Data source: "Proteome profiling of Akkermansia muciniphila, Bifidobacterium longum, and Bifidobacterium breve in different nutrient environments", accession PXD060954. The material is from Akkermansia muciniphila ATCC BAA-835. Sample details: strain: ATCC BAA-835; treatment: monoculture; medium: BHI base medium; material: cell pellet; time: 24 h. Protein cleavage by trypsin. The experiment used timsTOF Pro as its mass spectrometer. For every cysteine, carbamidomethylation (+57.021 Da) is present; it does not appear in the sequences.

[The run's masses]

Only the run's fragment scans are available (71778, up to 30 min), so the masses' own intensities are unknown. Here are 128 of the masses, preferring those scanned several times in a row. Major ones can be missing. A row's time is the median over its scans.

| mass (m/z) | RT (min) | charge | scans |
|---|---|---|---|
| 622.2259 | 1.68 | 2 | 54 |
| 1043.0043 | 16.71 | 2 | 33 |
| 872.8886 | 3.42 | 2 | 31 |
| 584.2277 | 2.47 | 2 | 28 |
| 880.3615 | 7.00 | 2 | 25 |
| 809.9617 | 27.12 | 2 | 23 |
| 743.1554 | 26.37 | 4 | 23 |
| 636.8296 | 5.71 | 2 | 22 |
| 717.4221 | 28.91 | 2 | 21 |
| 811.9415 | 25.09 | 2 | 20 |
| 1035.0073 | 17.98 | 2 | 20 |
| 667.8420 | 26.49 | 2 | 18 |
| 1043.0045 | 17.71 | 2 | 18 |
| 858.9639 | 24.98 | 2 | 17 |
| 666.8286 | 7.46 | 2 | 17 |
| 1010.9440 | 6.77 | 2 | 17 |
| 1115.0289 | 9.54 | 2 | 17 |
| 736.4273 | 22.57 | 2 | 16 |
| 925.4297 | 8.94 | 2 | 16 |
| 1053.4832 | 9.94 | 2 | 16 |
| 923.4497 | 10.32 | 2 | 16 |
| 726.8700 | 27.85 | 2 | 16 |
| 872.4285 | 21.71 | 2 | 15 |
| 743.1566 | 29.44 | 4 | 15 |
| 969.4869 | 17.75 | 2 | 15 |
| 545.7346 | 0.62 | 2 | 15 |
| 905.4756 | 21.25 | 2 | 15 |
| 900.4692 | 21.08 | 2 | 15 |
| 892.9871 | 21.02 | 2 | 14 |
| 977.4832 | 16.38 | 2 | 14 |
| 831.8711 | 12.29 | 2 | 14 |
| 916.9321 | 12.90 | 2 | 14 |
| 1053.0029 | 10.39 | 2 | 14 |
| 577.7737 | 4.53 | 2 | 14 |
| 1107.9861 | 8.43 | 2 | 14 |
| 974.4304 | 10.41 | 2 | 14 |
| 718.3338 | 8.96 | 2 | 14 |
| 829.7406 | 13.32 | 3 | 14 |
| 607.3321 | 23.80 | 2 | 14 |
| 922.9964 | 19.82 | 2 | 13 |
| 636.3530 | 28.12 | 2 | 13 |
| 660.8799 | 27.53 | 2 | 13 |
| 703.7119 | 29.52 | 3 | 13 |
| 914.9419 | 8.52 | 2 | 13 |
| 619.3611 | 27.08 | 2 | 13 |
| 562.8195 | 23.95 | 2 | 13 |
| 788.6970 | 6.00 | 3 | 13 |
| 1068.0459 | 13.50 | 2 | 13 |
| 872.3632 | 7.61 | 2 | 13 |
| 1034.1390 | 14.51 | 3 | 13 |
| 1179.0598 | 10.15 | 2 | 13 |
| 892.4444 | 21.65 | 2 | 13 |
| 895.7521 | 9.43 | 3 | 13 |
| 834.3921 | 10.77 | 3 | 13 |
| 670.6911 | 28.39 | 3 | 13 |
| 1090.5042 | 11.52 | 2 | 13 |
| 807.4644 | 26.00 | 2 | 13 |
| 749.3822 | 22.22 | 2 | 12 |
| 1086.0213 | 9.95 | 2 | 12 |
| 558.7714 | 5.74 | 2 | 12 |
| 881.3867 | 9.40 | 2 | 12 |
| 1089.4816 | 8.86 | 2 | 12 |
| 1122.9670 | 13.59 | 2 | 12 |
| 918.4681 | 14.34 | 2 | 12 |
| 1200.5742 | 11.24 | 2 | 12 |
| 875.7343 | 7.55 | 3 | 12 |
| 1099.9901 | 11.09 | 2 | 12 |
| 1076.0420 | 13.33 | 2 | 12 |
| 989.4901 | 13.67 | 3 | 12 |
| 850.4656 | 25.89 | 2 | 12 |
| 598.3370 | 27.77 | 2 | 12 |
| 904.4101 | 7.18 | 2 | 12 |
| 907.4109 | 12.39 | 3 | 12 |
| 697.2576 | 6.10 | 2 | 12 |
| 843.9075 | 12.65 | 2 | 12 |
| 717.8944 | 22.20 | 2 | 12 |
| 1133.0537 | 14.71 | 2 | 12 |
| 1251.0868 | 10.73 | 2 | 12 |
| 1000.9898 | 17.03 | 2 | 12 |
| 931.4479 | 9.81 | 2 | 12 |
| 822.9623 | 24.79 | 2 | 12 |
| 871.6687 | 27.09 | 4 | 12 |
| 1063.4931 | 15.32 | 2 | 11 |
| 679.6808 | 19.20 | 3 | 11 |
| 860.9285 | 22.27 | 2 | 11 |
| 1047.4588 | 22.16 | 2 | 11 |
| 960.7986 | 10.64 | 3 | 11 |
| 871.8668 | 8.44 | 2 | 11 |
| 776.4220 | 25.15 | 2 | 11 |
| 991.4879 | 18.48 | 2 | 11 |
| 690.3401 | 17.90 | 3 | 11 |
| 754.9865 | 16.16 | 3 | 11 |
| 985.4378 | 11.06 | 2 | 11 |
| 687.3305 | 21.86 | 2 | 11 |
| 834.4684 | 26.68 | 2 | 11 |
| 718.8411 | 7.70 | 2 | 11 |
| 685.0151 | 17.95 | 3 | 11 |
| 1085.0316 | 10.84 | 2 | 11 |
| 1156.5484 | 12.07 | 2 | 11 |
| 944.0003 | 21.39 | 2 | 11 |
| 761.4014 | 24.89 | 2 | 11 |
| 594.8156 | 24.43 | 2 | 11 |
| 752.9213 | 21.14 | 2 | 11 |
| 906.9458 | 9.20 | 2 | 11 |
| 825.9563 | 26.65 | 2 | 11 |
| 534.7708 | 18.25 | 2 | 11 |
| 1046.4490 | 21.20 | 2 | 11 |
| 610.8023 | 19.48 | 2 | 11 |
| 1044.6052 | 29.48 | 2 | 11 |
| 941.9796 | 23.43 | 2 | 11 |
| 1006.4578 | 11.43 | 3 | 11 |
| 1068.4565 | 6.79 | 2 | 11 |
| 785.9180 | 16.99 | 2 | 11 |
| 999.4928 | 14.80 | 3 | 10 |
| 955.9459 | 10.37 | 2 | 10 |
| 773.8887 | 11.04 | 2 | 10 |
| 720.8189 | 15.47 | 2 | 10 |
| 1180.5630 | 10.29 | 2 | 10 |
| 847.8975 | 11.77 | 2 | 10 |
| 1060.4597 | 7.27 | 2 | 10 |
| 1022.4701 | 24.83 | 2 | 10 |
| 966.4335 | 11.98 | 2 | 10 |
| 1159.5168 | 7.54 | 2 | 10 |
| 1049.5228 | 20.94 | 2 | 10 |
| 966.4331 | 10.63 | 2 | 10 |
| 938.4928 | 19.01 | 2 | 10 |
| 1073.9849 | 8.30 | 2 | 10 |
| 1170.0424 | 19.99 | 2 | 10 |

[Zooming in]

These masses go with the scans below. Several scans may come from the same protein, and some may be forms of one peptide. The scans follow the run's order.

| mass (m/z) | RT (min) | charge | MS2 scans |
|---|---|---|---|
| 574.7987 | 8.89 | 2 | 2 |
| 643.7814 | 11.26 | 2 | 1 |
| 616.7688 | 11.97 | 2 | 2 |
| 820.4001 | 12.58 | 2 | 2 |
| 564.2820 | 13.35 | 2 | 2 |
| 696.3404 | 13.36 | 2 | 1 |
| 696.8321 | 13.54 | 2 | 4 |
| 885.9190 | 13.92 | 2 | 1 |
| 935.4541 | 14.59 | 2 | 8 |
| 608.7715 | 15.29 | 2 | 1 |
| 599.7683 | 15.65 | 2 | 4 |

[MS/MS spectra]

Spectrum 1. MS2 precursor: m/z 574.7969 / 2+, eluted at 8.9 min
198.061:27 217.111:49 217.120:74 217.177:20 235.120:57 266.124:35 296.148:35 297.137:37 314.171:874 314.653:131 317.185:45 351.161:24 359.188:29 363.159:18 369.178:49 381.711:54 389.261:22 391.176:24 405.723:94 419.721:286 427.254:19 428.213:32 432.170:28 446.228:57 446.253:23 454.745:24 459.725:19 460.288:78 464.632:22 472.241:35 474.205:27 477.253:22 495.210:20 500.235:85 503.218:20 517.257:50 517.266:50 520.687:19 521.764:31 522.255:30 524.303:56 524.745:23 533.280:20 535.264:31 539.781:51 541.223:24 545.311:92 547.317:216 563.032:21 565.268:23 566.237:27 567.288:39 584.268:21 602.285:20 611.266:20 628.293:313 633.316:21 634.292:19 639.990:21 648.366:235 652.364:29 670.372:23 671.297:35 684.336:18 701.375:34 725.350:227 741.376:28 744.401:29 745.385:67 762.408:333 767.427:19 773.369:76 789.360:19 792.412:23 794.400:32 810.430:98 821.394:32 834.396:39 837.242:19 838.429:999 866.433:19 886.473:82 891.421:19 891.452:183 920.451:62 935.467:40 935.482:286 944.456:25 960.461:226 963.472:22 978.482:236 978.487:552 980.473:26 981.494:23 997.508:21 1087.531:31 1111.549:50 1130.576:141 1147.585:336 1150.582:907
Fragment annotation:
369.18  b4-18
381.71  y7^2
432.17  int SENT
446.23  y8^2
460.29  y4
547.32  y5
584.27  b6-18
602.29  b6
648.37  y6
671.30  b7-18
744.40  y7-18
745.39  y7-17
762.41  y7
891.45  y8
960.46  y9-18
978.49  y9
Match: AVSENTSATLR (confidence 99%)

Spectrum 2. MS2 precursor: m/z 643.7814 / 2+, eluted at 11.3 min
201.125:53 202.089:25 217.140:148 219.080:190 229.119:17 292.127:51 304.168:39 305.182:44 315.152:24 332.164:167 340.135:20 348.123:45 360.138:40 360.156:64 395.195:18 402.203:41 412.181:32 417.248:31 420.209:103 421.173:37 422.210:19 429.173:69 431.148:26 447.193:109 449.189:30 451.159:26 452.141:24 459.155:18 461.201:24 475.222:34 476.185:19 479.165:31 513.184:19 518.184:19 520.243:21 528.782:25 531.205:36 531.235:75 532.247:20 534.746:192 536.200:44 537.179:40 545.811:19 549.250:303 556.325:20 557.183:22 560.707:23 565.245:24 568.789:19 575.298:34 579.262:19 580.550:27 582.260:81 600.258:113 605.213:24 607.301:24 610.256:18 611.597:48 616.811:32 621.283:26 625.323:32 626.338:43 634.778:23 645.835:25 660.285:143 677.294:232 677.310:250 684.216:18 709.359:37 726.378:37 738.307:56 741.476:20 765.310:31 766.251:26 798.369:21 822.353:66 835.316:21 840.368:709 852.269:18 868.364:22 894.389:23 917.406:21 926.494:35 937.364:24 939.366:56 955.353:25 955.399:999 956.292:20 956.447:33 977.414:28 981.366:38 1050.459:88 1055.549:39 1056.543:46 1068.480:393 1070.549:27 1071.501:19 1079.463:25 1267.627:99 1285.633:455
Fragment annotation:
201.13  y2-17
219.08  b2
229.12  int ID
292.13  int YQ
304.17  a3
305.18  y3
332.16  b3
360.16  int MID
402.20  y4-18
412.18  y7-17^2
420.21  y4
421.17  int YQE
429.17  b4-18
447.19  b4
520.24  int IDYQ
531.24  y5-18
534.75  y9^2
536.20  int DYQE
549.25  y5
582.26  a5
600.26  y10^2
610.26  b5
634.78  precursor-18^2
660.29  y6-17
677.31  y6
738.31  b6
822.35  y7-18
840.37  y7
955.40  y8
1050.46  y9-18
1068.48  y9
Match: SMIDYQEDSAK (confidence 99%)

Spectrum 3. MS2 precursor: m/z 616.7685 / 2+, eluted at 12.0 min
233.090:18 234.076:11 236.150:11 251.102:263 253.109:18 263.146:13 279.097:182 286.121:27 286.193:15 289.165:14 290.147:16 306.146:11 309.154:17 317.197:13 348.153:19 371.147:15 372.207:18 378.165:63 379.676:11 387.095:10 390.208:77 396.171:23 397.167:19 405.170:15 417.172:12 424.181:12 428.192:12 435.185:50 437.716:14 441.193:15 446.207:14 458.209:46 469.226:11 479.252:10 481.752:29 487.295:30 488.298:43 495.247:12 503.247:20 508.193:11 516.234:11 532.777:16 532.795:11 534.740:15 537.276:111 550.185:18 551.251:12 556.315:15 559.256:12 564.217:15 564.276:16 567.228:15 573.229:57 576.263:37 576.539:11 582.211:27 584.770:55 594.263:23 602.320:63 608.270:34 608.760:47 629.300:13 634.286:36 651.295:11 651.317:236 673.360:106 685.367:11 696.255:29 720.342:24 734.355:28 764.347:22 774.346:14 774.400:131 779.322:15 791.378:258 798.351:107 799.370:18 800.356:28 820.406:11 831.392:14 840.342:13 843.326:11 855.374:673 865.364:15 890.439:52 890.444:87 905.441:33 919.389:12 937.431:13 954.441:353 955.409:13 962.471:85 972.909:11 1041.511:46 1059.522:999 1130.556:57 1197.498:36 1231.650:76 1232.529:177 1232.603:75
Fragment annotation:
251.10  a2
279.10  b2
378.17  b3
390.21  y3
417.17  b4-18
428.19  y7^2
435.19  b4
537.28  y4
559.26  y9^2
584.77  precursor-64^2
634.29  y5-17
651.32  y5
734.36  y6-64
791.38  y7-64
798.35  y6
843.33  b7
855.37  y7
890.44  y8-64
954.44  y8
1232.53  precursor
Match: DYVGM[Oxidation]NFTNR (confidence 99%)
Likely also present: TAPGMTADGIAAR/2 at m/z 616.31, with y5 487.30, y6 602.32, y7 673.36, y9 905.44, y10 962.47, y11 1059.52, y12 1130.56

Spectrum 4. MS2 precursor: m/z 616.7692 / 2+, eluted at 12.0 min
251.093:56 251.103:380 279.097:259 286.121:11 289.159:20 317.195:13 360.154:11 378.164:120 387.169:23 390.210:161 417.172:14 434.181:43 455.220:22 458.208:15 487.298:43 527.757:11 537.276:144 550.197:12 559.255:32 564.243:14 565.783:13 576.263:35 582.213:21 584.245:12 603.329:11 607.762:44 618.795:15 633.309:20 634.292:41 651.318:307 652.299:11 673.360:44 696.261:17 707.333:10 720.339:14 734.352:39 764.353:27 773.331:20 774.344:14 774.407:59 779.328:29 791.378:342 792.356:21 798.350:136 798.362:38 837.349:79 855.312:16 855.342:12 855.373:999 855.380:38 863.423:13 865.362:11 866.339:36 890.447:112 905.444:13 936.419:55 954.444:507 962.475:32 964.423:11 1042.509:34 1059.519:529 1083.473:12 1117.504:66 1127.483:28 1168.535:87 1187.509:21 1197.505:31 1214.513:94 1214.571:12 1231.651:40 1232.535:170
The same precursor as scan 3 and at about the same time. Recurring here: scan 3's b3, y3, y4, y5, y6, y7, y8 and y9^2.
Fragment annotation:
251.10  a2
279.10  b2
289.16  y2
360.15  b3-18
378.16  b3
390.21  y3
417.17  b4-18
537.28  y4
559.26  y9^2
582.21  b5
607.76  precursor-18^2
633.31  y5-18
634.29  y5-17
651.32  y5
696.26  b6
734.35  y6-64
779.33  b7-64
791.38  y7-64
798.36  y6
855.38  y7
890.45  y8-64
936.42  y8-18
954.44  y8
1117.50  y9
1232.54  precursor
Match: DYVGM[Oxidation]NFTNR (confidence 99%)
Likely also present: TAPGMTADGIAAR/2 at m/z 616.31, with b5 458.21, y5 487.30, y7 673.36, y8 774.41, y9 905.44, y10 962.48, y11 1059.52

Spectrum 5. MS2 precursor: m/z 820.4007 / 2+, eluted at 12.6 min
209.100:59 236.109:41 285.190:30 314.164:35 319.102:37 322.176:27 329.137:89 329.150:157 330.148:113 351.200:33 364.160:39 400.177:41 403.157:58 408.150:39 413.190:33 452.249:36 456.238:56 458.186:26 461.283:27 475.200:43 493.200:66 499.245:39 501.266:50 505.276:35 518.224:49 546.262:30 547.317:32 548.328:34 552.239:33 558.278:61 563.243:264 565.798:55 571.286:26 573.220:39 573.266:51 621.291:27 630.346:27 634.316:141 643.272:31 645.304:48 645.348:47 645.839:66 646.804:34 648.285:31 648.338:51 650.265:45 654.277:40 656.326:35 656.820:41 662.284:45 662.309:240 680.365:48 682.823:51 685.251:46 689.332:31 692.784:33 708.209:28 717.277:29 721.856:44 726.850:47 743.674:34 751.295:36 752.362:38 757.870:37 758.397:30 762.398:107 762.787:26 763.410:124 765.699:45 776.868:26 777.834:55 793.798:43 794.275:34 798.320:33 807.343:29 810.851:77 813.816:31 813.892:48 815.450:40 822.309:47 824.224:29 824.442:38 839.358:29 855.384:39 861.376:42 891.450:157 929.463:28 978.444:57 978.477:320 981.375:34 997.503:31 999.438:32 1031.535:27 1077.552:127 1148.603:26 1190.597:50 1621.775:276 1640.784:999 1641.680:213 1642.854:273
Relative to scan 1, the neutral mass is about 491.21 Da heavier. The peaks in common include that scan's y5, y7, y8 and y9.
Fragment annotation:
329.15  b4
547.32  y5
563.24  b6
565.80  y11-18^2
630.35  y6-18
634.32  a7
656.33  y12^2
662.31  b7
762.40  y7
891.45  y8
978.48  y9
1077.55  y10
1148.60  y11
Match: AGAEYAVSENTSATLR (confidence 85%)

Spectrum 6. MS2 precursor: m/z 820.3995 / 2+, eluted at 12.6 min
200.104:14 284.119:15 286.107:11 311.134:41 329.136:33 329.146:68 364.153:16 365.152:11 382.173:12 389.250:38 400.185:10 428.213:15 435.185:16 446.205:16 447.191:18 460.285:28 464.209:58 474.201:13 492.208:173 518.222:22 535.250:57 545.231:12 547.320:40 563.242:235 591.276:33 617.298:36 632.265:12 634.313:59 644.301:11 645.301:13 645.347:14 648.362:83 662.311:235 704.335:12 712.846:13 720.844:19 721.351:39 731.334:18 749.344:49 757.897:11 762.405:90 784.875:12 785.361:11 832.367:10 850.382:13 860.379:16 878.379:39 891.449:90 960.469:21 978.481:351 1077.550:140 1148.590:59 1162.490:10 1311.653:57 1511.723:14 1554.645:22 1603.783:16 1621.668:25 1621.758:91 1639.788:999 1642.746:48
The same precursor as scan 5 and at about the same time. Recurring here: that scan's b6, b7, y5, y7, y8, y9, y10 and y11.
Fragment annotation:
200.10  b3
311.13  b4-18
329.15  b4
389.25  y3
435.19  int AEYA
460.29  y4
464.21  a5
474.20  b5-18
492.21  b5
535.25  a6
545.23  b6-18
547.32  y5
563.24  b6
634.31  a7
644.30  b7-18
648.36  y6
662.31  b7
720.84  y13^2
721.35  a8
731.33  b8-18
749.34  b8
762.41  y7
784.88  y15^2
860.38  b9-18
878.38  b9
891.45  y8
960.47  y9-18
978.48  y9
1077.55  y10
1148.59  y11
1162.49  b12-18
1311.65  y12
1511.72  y14
1639.79  precursor
Match: AGAEYAVSENTSATLR (confidence 99%)

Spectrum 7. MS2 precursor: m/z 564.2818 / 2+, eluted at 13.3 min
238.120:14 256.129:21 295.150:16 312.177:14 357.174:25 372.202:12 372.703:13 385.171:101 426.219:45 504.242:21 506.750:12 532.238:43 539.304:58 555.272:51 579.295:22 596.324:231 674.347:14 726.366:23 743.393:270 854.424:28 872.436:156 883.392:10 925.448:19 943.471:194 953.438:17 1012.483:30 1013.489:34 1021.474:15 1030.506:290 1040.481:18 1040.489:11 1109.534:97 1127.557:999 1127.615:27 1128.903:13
Fragment annotation:
238.12  b3-18
256.13  b3
295.15  y2-17
312.18  y2
357.17  a4
372.20  y6^2
385.17  b4
426.22  y3
504.24  a5
506.75  y9-18^2
532.24  b5
539.30  y4
555.27  precursor-18^2
579.30  y5-17
596.32  y5
726.37  y6-17
743.39  y6
854.42  y7-18
872.44  y7
925.45  a9
943.47  y8
953.44  b9
1030.51  y9
1127.56  precursor
Match: PSAEFGLNHR (confidence 99%)

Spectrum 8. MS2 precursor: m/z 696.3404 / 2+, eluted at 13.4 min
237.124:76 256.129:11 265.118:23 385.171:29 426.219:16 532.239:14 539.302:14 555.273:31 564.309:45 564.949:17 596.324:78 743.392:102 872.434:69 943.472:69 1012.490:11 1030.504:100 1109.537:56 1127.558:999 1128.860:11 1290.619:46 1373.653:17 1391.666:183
Against scan 7, the neutral mass is about 264.12 Da heavier. Shared peaks include scan 7's y3, y4, y5, y6, y7, y8 and y9.
Fragment annotation:
237.12  a2
256.13  int PSA
265.12  b2
385.17  int PSAE
426.22  y3
532.24  int PSAEF
539.30  y4
555.27  y10-18^2
596.32  y5
743.39  y6
872.43  y7
943.47  y8
1012.49  y9-18
1030.50  y9
1109.54  y10-18
1127.56  y10
1290.62  y11
1391.67  precursor
Match: TYPSAEFGLNHR (confidence 99%)

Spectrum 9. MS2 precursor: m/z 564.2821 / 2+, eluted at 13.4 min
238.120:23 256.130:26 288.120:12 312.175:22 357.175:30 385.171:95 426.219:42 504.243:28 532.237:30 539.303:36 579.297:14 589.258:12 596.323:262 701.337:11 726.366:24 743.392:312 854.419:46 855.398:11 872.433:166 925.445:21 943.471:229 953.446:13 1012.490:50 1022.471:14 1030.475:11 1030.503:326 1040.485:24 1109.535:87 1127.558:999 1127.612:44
The same precursor as scan 7 and at about the same time. Recurring here: scan 7's y2, y3, y4, y5, y6, y7, y8 and y9.
Fragment annotation:
238.12  b3-18
256.13  b3
288.12  int SAE
312.18  y2
357.18  a4
385.17  b4
426.22  y3
504.24  a5
532.24  b5
539.30  y4
579.30  y5-17
589.26  b6
596.32  y5
726.37  y6-17
743.39  y6
854.42  y7-18
872.43  y7
925.45  a9
943.47  y8
953.45  b9
1012.49  y9-18
1030.50  y9
1127.56  precursor
Match: PSAEFGLNHR (confidence 99%)

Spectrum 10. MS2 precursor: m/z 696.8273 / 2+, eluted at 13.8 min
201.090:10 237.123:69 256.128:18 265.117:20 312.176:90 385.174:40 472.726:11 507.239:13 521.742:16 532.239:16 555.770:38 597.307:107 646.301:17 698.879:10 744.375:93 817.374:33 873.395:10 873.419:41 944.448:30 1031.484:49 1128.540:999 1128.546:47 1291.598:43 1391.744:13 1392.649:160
Against scan 8, this peptide measures about 0.97 Da heavier. Recurring here: scan 8's b2. Shifted by that mass: that scan's y5 to 597.31, y6 to 744.38, y7 to 873.42, y8 to 944.45, y9 to 1031.48.
Fragment annotation:
237.12  a2
256.13  int PSA
265.12  b2
312.18  y2
472.73  y8^2
507.24  y9-18^2
532.24  int PSAEF
555.77  y10-18^2
597.31  y5
646.30  y11^2
744.38  y6
873.42  y7
944.45  y8
1031.48  y9
1128.54  y10
1291.60  y11
1392.65  precursor
Match: TYPSAEFGLN[Deamidated]HR (confidence 95%)

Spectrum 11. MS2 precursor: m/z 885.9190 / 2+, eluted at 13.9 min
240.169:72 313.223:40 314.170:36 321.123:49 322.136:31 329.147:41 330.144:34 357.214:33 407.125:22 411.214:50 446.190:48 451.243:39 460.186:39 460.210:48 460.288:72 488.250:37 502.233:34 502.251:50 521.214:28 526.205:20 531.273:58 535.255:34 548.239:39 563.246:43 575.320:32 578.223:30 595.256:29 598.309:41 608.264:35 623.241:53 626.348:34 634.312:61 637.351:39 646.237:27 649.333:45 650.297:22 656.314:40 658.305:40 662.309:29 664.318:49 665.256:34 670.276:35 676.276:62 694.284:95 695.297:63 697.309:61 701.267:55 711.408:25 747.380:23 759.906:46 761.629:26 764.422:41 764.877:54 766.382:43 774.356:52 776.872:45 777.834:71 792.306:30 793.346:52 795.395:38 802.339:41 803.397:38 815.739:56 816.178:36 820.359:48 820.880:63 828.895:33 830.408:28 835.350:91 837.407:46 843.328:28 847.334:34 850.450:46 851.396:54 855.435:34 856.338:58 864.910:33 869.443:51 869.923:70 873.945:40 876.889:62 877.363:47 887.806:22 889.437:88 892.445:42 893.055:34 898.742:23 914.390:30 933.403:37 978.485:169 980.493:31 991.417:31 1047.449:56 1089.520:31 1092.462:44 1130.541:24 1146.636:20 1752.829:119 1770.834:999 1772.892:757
Compared with scan 5, this peptide measures about 131.04 Da heavier. Shared peaks include that scan's y9. Moved by the same mass: scan 5's b4 to 460.19 (b5 here), b6 to 694.28 (b7 here), b7 to 793.35 (b8 here).
Fragment annotation:
460.19  b5
460.29  y4
595.26  a6
623.24  b6
676.28  b7-18
694.28  b7
793.35  b8
978.49  y9
991.42  b10-18
1770.83  precursor
Match: MAGAEYAVSENTSATLR (confidence 65%)

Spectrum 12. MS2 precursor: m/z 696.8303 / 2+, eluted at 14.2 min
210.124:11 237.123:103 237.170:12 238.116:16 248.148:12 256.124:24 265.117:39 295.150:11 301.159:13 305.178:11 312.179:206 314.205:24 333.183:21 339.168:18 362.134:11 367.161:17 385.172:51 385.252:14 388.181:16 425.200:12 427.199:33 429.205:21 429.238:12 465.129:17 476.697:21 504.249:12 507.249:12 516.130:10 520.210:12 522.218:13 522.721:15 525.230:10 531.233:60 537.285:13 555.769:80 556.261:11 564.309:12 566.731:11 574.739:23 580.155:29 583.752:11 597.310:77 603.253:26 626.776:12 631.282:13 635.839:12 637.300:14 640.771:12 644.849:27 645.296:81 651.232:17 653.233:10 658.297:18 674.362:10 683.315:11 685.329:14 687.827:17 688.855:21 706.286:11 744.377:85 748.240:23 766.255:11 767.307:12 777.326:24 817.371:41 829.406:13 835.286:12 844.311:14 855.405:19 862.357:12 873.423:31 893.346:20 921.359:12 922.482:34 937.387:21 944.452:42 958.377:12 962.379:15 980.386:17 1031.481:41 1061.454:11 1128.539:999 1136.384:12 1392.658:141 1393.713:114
The same precursor as scan 10 and at about the same time. The peaks in common include that scan's b2, y2, y5, y6, y7, y8, y9 and y10.
Fragment annotation:
237.12  a2
265.12  b2
295.15  y2-17
312.18  y2
385.17  int PSAE
427.20  y3
507.25  y9-18^2
555.77  y10-18^2
556.26  y10-17^2
597.31  y5
631.28  b6-18
637.30  y11-18^2
687.83  precursor-18^2
744.38  y6
855.41  y7-18
873.42  y7
944.45  y8
1031.48  y9
1128.54  y10
1392.66  precursor
Match: TYPSAEFGLN[Deamidated]HR (confidence 99%)

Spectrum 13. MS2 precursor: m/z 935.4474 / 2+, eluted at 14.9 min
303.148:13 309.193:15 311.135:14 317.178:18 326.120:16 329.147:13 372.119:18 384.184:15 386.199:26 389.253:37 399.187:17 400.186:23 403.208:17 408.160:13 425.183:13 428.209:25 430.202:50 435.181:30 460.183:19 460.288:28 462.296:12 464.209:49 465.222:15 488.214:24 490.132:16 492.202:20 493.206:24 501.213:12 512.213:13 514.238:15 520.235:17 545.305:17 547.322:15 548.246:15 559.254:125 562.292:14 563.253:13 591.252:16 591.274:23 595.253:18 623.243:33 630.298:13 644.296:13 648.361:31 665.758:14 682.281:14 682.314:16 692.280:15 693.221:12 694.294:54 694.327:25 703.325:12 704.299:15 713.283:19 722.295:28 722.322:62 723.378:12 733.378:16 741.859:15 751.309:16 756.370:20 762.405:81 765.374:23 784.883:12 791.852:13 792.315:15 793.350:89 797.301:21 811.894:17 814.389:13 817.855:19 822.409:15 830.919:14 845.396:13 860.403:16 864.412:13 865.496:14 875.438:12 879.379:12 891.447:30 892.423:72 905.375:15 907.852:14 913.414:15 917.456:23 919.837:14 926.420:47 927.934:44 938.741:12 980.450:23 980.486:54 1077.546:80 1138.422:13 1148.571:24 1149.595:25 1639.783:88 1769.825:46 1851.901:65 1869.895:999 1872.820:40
Relative to scan 5, this peptide measures about 230.09 Da heavier. The peaks in common include that scan's y5, y7, y8 and y10. Shifted by that mass: scan 5's b4 to 559.25 (b6 here), b6 to 793.35 (b8 here), b7 to 892.42 (b9 here).
Fragment annotation:
329.15  int AGAE
389.25  y3
460.29  y4
547.32  y5
559.25  b6
648.36  y6
694.33  a7
704.30  b7-18
722.32  b7
756.37  y14^2
762.41  y7
784.88  y15^2
793.35  b8
811.89  y16-17^2
891.45  y8
892.42  b9
1077.55  y10
1148.57  y11
1639.78  y16
1869.90  precursor
Match: VMAGAEYAVSENTSATLR (confidence 99%)

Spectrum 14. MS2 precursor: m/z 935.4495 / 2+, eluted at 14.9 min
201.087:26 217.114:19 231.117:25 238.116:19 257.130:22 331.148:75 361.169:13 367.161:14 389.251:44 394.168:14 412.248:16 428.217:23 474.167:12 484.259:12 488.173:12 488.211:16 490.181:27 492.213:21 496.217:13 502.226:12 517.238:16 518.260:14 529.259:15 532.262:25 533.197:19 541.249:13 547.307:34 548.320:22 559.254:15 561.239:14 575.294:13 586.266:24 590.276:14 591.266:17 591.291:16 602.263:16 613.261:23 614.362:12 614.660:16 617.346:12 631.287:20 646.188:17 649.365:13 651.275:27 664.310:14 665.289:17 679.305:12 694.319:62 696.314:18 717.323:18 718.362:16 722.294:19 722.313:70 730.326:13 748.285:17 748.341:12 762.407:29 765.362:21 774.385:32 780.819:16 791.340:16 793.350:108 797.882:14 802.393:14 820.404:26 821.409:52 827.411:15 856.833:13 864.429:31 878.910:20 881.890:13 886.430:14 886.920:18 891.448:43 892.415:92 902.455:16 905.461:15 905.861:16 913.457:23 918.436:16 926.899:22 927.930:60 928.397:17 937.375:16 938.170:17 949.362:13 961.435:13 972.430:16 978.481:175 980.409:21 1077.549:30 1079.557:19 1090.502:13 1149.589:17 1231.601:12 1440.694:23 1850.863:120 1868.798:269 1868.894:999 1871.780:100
Same precursor as scan 13 and at about the same time. The peaks in common include that scan's b6, b7, b8, b9, y3, y7, y8 and y10.
Fragment annotation:
231.12  b2
389.25  y3
541.25  b6-18
559.25  b6
694.32  a7
722.31  b7
762.41  y7
765.36  a8
793.35  b8
820.40  y16^2
864.43  a9
891.45  y8
892.42  b9
961.44  b10-18
978.48  y9
1077.55  y10
1440.69  y13
Match: VMAGAEYAVSENTSATLR (confidence 99%)

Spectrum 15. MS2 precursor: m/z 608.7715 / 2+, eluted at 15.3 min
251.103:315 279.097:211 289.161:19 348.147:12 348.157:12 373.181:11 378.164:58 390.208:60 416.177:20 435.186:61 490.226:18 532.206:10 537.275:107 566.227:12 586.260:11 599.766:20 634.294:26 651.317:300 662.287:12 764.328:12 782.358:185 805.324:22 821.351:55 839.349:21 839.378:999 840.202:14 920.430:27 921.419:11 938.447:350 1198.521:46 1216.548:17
Compared with scan 3, this peptide measures about 15.99 Da lighter. The peaks in common include scan 3's b2, b3, b4, y3, y4 and y5. Shifted by that mass: scan 3's y6 to 782.36, y7 to 839.38, y8 to 938.45.
Fragment annotation:
251.10  a2
279.10  b2
289.16  y2
373.18  y3-17
378.16  b3
390.21  y3
435.19  b4
537.28  y4
566.23  b5
599.77  precursor-18^2
634.29  y5-17
651.32  y5
782.36  y6
839.38  y7
920.43  y8-18
921.42  y8-17
938.45  y8
Match: DYVGMNFTNR (confidence 99%)

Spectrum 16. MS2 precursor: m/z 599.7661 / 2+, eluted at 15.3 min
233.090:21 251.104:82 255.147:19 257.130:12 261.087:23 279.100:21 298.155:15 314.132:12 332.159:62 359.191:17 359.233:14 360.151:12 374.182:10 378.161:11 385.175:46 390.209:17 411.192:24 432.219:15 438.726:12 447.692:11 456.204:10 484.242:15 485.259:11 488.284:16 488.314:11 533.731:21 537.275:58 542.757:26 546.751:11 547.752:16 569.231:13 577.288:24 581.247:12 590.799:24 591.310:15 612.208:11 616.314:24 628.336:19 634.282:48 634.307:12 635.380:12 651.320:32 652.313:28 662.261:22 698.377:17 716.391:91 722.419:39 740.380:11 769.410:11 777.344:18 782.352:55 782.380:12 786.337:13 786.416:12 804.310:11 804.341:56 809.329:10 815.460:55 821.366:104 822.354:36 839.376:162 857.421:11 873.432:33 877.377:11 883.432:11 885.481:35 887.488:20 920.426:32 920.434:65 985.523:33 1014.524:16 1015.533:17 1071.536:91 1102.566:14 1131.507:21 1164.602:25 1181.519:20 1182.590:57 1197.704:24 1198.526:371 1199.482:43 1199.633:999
Against scan 15, this peptide measures about 18.01 Da lighter. Recurring here: that scan's y3, y4, y5, y6 and y7. Moved by the same mass: scan 15's b2 to 261.09, b3 to 360.15.
Fragment annotation:
233.09  a2
261.09  b2
332.16  a3
360.15  b3
390.21  y3
411.19  y7-18^2
537.28  y4
542.76  y9-17^2
634.28  y5-17
651.32  y5
662.26  b6
782.35  y6
809.33  b7
821.37  y7-18
822.35  y7-17
839.38  y7
920.43  y8-18
1198.53  precursor
Match: D[Dehydrated]YVGMNFTNR (confidence 65%)

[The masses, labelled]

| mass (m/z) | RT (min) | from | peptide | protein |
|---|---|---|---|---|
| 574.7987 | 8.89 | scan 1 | AVSENTSATLR | Uncharacterized protein (B2UKW2) |
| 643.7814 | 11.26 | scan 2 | SMIDYQEDSAK | Uncharacterized protein (B2UKW2) |
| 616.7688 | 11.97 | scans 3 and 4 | DYVGM[Oxidation]NFTNR | Uncharacterized protein (B2UKW2) |
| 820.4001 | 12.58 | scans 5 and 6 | AGAEYAVSENTSATLR | Uncharacterized protein (B2UKW2) |
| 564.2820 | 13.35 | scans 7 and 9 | PSAEFGLNHR | Uncharacterized protein (B2UKW2) |
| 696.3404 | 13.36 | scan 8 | TYPSAEFGLNHR | Uncharacterized protein (B2UKW2) |
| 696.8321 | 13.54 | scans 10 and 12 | TYPSAEFGLN[Deamidated]HR | Uncharacterized protein (B2UKW2) |
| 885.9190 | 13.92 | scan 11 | MAGAEYAVSENTSATLR (uncertain) | Uncharacterized protein (B2UKW2), if the peptide is right |
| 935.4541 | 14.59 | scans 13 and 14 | VMAGAEYAVSENTSATLR | Uncharacterized protein (B2UKW2) |
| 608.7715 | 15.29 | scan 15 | DYVGMNFTNR | Uncharacterized protein (B2UKW2) |
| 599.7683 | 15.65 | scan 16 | D[Dehydrated]YVGMNFTNR (uncertain) | Uncharacterized protein (B2UKW2), if the peptide is right |

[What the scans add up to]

- Scans 1, 2, 3, 4, 5, 6, 7, 8, 9, 10, 12, 13, 14 and 15: 7 peptides of Uncharacterized protein (Amuc_1412, B2UKW2). These scans cover residues 178-188, 193-202, 233-250 and 265-276 of its 404 residues. Scans 11 and 16 may belong here too.